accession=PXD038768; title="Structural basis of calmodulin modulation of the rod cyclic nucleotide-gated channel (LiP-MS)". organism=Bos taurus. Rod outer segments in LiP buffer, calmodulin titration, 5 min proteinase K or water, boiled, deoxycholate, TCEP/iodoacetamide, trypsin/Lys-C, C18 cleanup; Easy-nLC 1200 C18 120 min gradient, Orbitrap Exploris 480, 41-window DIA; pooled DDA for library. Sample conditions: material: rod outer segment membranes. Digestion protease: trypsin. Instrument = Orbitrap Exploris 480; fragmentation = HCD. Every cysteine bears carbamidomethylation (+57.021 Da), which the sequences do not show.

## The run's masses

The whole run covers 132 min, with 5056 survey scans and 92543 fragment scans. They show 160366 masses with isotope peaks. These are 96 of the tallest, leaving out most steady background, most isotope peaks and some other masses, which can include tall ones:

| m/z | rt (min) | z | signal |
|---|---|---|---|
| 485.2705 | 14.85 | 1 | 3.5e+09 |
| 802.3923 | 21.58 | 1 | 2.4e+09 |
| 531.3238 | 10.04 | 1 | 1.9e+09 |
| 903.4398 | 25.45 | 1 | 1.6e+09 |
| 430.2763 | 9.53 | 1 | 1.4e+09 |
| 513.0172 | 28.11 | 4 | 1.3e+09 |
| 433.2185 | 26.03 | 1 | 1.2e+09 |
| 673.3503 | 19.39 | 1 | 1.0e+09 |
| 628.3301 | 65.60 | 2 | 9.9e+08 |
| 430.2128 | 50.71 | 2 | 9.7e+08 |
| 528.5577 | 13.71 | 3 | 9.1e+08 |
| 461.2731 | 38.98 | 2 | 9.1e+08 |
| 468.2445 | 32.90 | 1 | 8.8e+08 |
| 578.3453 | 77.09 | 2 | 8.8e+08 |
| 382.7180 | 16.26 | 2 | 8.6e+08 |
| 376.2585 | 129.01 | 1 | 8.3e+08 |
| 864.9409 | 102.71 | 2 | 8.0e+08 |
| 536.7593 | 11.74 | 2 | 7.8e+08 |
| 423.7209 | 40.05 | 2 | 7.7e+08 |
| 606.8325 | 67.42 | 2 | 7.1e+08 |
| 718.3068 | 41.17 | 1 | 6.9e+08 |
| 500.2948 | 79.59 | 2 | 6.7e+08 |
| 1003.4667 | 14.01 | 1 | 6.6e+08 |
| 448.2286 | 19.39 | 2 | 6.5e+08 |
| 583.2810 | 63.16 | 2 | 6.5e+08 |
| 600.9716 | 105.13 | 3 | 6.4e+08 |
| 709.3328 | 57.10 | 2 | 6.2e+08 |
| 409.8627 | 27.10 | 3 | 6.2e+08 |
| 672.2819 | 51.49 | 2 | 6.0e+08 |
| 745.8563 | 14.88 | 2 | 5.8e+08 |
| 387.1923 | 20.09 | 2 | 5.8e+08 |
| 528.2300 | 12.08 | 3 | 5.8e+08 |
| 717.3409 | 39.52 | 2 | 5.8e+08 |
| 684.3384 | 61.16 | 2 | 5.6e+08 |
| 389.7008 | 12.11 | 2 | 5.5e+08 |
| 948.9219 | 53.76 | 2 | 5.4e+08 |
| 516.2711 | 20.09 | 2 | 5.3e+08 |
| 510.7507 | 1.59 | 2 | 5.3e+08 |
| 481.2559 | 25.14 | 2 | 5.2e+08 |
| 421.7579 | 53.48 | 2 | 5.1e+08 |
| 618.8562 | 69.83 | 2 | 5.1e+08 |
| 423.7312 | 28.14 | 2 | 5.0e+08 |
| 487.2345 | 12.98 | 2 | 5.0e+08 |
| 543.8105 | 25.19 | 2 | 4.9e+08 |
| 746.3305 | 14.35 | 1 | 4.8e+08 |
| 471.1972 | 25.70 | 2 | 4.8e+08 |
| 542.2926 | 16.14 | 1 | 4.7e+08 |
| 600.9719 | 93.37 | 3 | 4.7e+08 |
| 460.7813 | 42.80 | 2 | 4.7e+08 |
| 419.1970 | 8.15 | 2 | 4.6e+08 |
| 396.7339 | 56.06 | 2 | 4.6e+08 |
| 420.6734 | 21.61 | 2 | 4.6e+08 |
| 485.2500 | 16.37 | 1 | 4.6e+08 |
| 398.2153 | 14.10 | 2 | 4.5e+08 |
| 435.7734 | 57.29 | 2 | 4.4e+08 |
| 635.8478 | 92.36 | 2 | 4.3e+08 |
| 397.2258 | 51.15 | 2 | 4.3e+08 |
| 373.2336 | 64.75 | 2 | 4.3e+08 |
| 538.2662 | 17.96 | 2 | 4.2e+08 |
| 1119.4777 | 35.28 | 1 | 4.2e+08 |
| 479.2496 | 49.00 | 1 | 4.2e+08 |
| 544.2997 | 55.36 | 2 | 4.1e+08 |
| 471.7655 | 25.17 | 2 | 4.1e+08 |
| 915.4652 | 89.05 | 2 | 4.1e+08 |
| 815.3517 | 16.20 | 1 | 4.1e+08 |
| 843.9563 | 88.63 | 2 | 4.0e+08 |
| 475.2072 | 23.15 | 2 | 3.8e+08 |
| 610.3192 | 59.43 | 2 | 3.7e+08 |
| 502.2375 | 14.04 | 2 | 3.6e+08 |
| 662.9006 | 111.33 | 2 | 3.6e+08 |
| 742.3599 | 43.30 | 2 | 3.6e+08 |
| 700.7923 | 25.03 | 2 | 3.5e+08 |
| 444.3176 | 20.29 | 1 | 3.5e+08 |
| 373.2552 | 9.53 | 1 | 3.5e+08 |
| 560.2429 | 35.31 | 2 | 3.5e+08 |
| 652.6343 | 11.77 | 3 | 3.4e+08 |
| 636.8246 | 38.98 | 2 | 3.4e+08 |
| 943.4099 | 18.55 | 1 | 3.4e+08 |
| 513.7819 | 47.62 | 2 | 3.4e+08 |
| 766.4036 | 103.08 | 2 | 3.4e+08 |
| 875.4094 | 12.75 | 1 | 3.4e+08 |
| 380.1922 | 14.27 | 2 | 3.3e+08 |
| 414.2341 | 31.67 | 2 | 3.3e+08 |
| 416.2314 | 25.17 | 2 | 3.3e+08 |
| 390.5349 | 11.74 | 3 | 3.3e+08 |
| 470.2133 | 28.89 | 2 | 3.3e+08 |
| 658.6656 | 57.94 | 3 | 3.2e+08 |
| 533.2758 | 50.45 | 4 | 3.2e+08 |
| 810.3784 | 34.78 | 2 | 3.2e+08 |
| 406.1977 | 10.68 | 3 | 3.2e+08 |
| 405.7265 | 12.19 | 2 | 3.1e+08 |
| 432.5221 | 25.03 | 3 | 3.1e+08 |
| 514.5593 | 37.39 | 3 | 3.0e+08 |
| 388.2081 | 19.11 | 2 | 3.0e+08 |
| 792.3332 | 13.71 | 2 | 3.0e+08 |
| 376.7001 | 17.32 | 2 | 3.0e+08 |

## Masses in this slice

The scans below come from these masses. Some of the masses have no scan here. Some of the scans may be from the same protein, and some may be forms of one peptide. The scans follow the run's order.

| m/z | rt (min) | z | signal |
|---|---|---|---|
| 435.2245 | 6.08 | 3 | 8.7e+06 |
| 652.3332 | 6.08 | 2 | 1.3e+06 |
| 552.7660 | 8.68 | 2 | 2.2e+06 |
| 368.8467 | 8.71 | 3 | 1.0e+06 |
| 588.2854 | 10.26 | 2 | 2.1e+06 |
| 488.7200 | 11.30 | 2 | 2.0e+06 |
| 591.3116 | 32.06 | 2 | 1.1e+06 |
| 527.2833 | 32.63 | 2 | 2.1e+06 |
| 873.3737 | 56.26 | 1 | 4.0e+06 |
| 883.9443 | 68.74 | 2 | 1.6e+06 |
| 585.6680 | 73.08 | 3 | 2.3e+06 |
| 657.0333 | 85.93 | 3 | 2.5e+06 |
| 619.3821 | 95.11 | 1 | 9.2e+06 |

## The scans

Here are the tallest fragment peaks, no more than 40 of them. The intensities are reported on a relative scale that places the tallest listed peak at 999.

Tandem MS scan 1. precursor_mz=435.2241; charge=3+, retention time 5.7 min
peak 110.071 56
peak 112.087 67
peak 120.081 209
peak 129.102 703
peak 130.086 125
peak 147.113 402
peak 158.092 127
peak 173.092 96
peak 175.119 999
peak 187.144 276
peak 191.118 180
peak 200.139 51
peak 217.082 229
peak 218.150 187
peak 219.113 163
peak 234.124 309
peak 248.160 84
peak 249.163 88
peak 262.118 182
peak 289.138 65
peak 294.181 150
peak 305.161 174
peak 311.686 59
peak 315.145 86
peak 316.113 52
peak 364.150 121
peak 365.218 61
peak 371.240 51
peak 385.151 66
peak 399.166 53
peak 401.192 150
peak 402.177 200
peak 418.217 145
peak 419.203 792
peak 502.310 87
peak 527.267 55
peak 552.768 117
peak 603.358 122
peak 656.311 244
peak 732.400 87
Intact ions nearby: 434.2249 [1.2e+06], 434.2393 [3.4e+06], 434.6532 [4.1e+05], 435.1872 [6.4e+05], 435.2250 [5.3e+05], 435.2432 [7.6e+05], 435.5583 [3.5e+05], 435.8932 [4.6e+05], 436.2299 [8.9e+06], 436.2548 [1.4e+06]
Fragment ions:
112.09 → imm R-NH3
120.08 → b3-H2O²⁺
129.10 → y1-H2O
130.09 → y1-NH3
147.11 → y1
200.14 → b2
502.31 → y4
552.77 → y10²⁺
603.36 → y5
732.40 → y6
Candidate: AKGDAEETAQRK (prob. 90%)
From: Protein 4.1 (EPB41L2, A0A3Q1LWK1)

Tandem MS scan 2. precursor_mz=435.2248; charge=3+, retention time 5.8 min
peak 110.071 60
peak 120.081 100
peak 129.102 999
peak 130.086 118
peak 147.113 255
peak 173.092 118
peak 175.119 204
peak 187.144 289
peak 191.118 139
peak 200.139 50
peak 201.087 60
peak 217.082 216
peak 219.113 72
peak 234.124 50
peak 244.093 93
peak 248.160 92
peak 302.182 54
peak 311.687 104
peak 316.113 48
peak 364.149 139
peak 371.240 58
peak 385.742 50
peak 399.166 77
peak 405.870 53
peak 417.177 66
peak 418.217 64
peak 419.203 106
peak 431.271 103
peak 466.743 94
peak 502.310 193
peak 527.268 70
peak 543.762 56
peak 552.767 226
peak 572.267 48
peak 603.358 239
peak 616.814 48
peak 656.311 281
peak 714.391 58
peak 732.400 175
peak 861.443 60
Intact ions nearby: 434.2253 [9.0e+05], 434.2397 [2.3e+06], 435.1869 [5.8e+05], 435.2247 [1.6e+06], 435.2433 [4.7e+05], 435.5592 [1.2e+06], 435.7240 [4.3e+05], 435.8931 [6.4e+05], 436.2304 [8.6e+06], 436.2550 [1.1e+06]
The same precursor as scan 1 and at about the same time. Recurring here: that scan's b2, y1, y4, y5, y6 and y10²⁺.
Fragment ions:
120.08 → b3-H2O²⁺
129.10 → y1-H2O
130.09 → y1-NH3
147.11 → y1
200.14 → b2
244.09 → GDA internal
302.18 → y5²⁺
316.11 → DAE internal
431.27 → y3
466.74 → y8²⁺
502.31 → y4
543.76 → y10-H2O²⁺
552.77 → y10²⁺
572.27 → b6
603.36 → y5
616.81 → y11²⁺
714.39 → y6-H2O
732.40 → y6
861.44 → y7
Candidate: AKGDAEETAQRK (prob. 99%)
From: Protein 4.1 (EPB41L2, A0A3Q1LWK1)

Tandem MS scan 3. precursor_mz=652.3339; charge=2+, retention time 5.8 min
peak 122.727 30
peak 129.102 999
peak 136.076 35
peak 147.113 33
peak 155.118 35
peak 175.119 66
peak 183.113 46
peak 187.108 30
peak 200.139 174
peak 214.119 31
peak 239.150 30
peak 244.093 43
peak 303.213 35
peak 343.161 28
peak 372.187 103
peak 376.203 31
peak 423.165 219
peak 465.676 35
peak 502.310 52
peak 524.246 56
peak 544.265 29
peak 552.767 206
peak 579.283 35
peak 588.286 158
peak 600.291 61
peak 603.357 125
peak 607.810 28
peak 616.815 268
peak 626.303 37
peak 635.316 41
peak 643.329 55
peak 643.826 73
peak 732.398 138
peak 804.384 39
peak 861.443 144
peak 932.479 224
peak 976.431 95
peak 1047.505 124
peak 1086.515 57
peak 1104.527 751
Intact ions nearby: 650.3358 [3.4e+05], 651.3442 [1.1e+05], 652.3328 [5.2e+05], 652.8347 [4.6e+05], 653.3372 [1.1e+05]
The same neutral mass as scan 2, at another charge and at about the same time. Shared peaks include scan 2's b2, y1, y4, y5, y6, y7, y10²⁺ and y11²⁺.
Fragment ions:
129.10 → y1-H2O
147.11 → y1
183.11 → b2-NH3
200.14 → b2
239.15 → b3-H2O
244.09 → GDA internal
303.21 → y2
372.19 → b4
502.31 → y4
552.77 → y10²⁺
579.28 → b11²⁺
603.36 → y5
607.81 → y11-H2O²⁺
616.82 → y11²⁺
643.33 → precursor-H2O²⁺
643.83 → precursor-NH3²⁺
732.40 → y6
861.44 → y7
932.48 → y8
1047.51 → y9
1086.52 → y10-H2O
1104.53 → y10
Candidate: AKGDAEETAQRK (prob. 99%)
From: Protein 4.1 (EPB41L2, A0A3Q1LWK1)

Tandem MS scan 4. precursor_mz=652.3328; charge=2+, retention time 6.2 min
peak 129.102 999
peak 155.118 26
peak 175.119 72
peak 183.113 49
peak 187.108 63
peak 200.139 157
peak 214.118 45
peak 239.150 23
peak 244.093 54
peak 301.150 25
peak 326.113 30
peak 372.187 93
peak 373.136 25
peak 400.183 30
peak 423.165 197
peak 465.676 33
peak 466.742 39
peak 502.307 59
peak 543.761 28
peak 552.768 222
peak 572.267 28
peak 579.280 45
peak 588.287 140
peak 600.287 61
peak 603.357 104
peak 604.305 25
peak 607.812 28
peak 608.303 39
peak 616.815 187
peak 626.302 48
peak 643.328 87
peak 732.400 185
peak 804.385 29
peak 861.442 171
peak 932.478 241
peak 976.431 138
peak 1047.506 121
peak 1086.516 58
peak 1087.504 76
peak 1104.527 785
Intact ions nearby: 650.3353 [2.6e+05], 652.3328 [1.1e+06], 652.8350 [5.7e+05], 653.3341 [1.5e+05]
The same neutral mass as scan 1, at another charge and at about the same time. Shared peaks include scan 1's b2, y4, y5, y6 and y10²⁺.
Fragment ions:
129.10 → y1-H2O
183.11 → b2-NH3
200.14 → b2
239.15 → b3-H2O
244.09 → GDA internal
301.15 → KGD internal
372.19 → b4
373.14 → GDAE internal
466.74 → y8²⁺
502.31 → y4
543.76 → y10-H2O²⁺
552.77 → y10²⁺
572.27 → b6
579.28 → b11²⁺
603.36 → y5
607.81 → y11-H2O²⁺
608.30 → y11-NH3²⁺
616.82 → y11²⁺
643.33 → precursor-H2O²⁺
732.40 → y6
861.44 → y7
932.48 → y8
1047.51 → y9
1086.52 → y10-H2O
1087.50 → y10-NH3
1104.53 → y10
Candidate: AKGDAEETAQRK (prob. 99%)
From: Protein 4.1 (EPB41L2, A0A3Q1LWK1)

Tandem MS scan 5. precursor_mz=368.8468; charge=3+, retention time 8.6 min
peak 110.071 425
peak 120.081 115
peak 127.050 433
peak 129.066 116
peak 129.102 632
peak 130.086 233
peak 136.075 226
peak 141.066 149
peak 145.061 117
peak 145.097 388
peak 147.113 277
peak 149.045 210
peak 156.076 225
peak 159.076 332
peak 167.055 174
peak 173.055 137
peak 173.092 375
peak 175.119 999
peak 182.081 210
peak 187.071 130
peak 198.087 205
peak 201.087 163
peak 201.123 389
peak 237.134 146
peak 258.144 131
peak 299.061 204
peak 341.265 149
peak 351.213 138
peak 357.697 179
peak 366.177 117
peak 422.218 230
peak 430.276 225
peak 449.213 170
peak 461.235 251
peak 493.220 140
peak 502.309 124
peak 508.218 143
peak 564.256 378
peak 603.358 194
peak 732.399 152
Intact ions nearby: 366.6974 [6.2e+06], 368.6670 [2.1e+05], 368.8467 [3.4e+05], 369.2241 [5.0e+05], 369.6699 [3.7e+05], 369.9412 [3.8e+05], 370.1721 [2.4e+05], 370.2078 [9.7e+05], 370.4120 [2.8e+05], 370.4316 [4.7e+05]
Against scan 1, this peptide measures about 199.13 Da lighter. Shared peaks include scan 1's y1, y4, y5 and y6.
Fragment ions:
129.10 → y1-H2O
130.09 → y1-NH3
145.06 → a2
147.11 → y1
173.06 → b2
357.70 → y6-H2O²⁺
422.22 → y7-H2O²⁺
502.31 → y4
603.36 → y5
732.40 → y6
Candidate: GDAEETAQRK (prob. 99%)
From: Protein 4.1 (EPB41L2, A0A3Q1LWK1)

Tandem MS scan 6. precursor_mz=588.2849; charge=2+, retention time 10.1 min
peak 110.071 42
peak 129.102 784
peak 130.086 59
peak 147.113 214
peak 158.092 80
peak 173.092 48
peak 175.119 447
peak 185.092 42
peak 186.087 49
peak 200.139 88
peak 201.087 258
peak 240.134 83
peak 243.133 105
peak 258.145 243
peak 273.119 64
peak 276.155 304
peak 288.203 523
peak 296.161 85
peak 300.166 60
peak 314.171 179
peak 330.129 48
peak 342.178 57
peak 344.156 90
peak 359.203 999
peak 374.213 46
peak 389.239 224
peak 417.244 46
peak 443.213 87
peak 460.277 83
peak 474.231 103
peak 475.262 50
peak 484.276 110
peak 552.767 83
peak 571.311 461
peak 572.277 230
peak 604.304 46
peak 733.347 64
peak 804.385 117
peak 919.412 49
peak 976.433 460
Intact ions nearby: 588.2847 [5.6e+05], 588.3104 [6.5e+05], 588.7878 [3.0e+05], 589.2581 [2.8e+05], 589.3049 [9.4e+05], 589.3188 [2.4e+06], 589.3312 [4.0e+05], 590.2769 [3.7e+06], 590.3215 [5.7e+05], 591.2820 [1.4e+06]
Compared with scan 1, the neutral mass is about 128.10 Da lighter. The peaks in common include that scan's b2. Shifted by that mass: that scan's y4 to 374.21 (y3 here), y5 to 475.26 (y4 here), y6 to 604.30 (y5 here).
Fragment ions:
158.09 → y1-NH3
175.12 → y1
200.14 → b2
240.13 → b3-NH3
330.13 → AEE internal
374.21 → y3
475.26 → y4
552.77 → y10²⁺
604.30 → y5
733.35 → y6
804.39 → y7
919.41 → y8
976.43 → y9
Candidate: AKGDAEETAQR (prob. 99%)
From: Protein 4.1 (EPB41L2, A0A3Q1LWK1)

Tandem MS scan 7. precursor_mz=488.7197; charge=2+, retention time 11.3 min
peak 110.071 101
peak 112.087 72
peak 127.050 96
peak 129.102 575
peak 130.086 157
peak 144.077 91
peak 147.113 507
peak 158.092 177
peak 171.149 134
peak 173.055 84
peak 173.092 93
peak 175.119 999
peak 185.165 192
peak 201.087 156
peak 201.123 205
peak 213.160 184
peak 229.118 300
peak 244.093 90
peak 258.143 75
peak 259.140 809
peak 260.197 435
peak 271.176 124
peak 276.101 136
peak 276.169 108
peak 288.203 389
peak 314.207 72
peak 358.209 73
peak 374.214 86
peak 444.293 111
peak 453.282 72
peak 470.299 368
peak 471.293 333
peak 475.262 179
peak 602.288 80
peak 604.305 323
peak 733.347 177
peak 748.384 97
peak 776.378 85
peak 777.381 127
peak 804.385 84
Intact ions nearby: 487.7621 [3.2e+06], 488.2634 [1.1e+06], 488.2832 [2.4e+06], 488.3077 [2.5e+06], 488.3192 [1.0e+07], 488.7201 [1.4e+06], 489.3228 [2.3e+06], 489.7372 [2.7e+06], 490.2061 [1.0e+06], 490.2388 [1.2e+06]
Against scan 5, this peptide measures about 128.09 Da lighter. Recurring here: that scan's b2. Moved by the same mass: scan 5's y4 to 374.21 (y3 here), y5 to 475.26 (y4 here), y6 to 604.31 (y5 here).
Fragment ions:
112.09 → imm R-NH3
158.09 → y1-NH3
173.06 → b2
175.12 → y1
244.09 → b3
374.21 → y3
475.26 → y4
604.31 → y5
733.35 → y6
804.39 → y7
Candidate: GDAEETAQR (prob. 99%)
From: Protein 4.1 (EPB41L2, A0A3Q1LWK1)

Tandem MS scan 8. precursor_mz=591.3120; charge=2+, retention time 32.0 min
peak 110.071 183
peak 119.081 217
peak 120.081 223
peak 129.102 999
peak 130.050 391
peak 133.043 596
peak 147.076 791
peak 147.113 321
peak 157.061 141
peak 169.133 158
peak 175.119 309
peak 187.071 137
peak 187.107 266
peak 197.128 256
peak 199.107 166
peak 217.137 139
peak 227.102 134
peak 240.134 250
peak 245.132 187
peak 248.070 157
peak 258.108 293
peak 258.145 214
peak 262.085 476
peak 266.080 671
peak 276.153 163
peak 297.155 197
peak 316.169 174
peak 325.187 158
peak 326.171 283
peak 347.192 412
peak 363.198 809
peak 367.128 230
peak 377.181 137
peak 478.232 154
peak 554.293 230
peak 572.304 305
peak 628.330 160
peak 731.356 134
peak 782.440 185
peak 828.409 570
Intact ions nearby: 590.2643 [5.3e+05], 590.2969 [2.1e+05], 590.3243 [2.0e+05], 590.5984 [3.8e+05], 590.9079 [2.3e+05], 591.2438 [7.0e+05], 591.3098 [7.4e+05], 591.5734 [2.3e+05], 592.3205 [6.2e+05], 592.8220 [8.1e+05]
Fragment ions:
130.05 → y1-NH3
147.08 → y1
240.13 → b2-H2O
258.11 → y2-H2O
258.15 → b2
297.16 → PAQ internal
325.19 → QPV internal
554.29 → b5
628.33 → y6
Candidate: KEPAQPVVGEQ (prob. 85%)
From: Protein 4.1 (EPB41L2, A0A3Q1LWK1)

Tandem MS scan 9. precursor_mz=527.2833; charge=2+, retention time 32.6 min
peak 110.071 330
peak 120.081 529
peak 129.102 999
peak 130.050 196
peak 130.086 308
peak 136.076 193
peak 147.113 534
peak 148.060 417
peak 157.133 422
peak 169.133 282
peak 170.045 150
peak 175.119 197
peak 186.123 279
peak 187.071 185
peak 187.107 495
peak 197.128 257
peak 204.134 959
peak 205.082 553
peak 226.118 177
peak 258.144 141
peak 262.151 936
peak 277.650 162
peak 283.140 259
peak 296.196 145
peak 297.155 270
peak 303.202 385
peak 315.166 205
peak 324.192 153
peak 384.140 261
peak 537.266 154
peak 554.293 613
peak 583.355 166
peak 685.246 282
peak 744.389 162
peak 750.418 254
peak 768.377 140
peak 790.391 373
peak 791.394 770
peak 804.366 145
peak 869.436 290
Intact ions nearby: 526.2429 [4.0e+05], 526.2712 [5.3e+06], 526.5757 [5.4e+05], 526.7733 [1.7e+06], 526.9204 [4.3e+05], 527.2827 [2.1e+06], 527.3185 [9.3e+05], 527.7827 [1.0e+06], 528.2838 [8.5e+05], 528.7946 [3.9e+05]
Fragment ions:
130.05 → y1-H2O
148.06 → y1
187.07 → y2-H2O
205.08 → y2
258.14 → b2
277.65 → b5²⁺
537.27 → b5-NH3
554.29 → b5
750.42 → b7
Candidate: KEPAQPVVGE (prob. 99%)
From: Protein 4.1 (EPB41L2, A0A3Q1LWK1)

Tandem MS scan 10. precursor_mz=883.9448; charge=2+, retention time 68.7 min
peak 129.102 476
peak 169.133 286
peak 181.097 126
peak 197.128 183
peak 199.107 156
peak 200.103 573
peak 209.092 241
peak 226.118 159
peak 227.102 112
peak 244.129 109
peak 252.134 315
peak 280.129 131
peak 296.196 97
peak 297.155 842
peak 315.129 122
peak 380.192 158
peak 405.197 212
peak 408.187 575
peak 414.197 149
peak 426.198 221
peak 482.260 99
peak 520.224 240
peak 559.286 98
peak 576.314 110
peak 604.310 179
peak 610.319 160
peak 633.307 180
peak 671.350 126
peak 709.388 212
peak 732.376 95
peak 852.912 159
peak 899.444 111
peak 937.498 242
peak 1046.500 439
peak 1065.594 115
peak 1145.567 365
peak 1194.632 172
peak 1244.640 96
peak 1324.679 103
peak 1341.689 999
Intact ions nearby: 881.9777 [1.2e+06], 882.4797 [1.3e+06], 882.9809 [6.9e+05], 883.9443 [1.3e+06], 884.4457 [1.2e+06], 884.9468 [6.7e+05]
Fragment ions:
169.13 → PV-CO internal
197.13 → PV internal
199.11 → a2
200.10 → AQ internal
209.09 → b2-H2O
226.12 → QP internal
227.10 → b2
244.13 → DK internal
280.13 → b3-H2O
296.20 → PVV internal
297.16 → PAQ internal
315.13 → GEQ internal
405.20 → y3
408.19 → b4-H2O
414.20 → VGEQ internal
426.20 → b4
482.26 → PVVGE internal
520.22 → y4
604.31 → b6-H2O
610.32 → PVVGEQ internal
633.31 → y5
671.35 → y12²⁺
732.38 → y6
1046.50 → y9
1145.57 → y10
1244.64 → y11
1341.69 → y12
Candidate: EPAQPVVGEQVLDKEE (prob. 99%)
From: Protein 4.1 (EPB41L2, A0A3Q1LWK1)

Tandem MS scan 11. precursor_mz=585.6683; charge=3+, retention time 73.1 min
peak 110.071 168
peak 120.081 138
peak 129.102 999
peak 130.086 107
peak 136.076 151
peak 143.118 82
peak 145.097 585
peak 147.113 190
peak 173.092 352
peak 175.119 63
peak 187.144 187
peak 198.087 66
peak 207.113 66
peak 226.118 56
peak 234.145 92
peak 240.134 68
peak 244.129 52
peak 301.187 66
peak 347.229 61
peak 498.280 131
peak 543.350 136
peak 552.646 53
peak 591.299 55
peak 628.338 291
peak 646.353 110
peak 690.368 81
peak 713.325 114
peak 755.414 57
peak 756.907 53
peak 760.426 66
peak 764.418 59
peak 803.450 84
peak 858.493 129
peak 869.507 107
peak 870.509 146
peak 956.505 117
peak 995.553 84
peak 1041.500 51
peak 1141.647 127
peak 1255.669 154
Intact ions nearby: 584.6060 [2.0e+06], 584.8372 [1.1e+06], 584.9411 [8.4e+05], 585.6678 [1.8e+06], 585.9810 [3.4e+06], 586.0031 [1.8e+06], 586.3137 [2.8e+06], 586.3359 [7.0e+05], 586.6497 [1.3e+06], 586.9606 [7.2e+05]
Fragment ions:
129.10 → y1-H2O
130.09 → y1-NH3
147.11 → y1
234.15 → y2
552.65 → y14³⁺
591.30 → y5
690.37 → y6
755.41 → y13-H2O²⁺
764.42 → y13²⁺
803.45 → y7
1141.65 → y10
Candidate: VKEEKPLQLVEEVSK (prob. 90%)
From: Protein 4.1 (EPB41L2, A0A3Q1LWK1)

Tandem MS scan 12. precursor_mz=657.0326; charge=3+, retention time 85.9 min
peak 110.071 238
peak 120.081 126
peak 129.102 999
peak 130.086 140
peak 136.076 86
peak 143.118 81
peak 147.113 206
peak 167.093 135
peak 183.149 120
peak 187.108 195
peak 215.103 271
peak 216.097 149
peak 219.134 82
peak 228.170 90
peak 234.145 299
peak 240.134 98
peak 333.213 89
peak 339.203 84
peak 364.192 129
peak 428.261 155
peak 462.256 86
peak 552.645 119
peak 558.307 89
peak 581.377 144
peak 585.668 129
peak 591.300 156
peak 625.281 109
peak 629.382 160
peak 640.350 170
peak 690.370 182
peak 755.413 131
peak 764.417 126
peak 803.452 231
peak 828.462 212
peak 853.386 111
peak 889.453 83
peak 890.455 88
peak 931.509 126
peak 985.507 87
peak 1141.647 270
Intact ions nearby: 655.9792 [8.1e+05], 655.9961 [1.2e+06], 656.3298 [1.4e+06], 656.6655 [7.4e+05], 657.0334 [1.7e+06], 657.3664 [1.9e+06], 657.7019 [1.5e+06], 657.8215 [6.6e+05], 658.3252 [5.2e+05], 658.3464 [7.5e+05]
Relative to scan 11, this peptide measures about 214.09 Da heavier. Recurring here: scan 11's y1, y2, y5, y6, y7, y10, y13²⁺ and y14³⁺.
Fragment ions:
129.10 → y1-H2O
130.09 → y1-NH3
147.11 → y1
187.11 → a2
215.10 → b2
228.17 → VK internal
234.15 → y2
333.21 → y3
339.20 → PLQ internal
462.26 → y4
552.65 → y14³⁺
585.67 → y15³⁺
591.30 → y5
690.37 → y6
755.41 → y13-H2O²⁺
764.42 → y13²⁺
803.45 → y7
931.51 → y8
1141.65 → y10
Candidate: VDVKEEKPLQLVEEVSK (prob. 99%)
From: Protein 4.1 (EPB41L2, A0A3Q1LWK1)

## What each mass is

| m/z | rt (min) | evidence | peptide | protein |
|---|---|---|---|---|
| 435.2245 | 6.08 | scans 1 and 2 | AKGDAEETAQRK | EPB41L2 |
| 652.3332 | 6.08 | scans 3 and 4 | AKGDAEETAQRK | EPB41L2 |
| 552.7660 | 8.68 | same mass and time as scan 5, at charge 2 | GDAEETAQRK | EPB41L2 |
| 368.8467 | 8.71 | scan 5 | GDAEETAQRK | EPB41L2 |
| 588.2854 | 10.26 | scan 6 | AKGDAEETAQR | EPB41L2 |
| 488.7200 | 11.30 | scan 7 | GDAEETAQR | EPB41L2 |
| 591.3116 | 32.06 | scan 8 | KEPAQPVVGEQ | EPB41L2 |
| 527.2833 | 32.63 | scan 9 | KEPAQPVVGE | EPB41L2 |
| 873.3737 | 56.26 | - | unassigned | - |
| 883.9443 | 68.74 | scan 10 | EPAQPVVGEQVLDKEE | EPB41L2 |
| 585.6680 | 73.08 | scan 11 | VKEEKPLQLVEEVSK | EPB41L2 |
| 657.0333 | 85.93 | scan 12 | VDVKEEKPLQLVEEVSK | EPB41L2 |
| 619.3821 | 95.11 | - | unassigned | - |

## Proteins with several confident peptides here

- Scans 1, 2, 3, 4, 5, 6, 7, 8, 9, 10, 11 and 12: 9 peptides of Protein 4.1 (EPB41L2, A0A3Q1LWK1). These scans cover residues 100-116, 125-136 and 142-158 of its 1046 residues.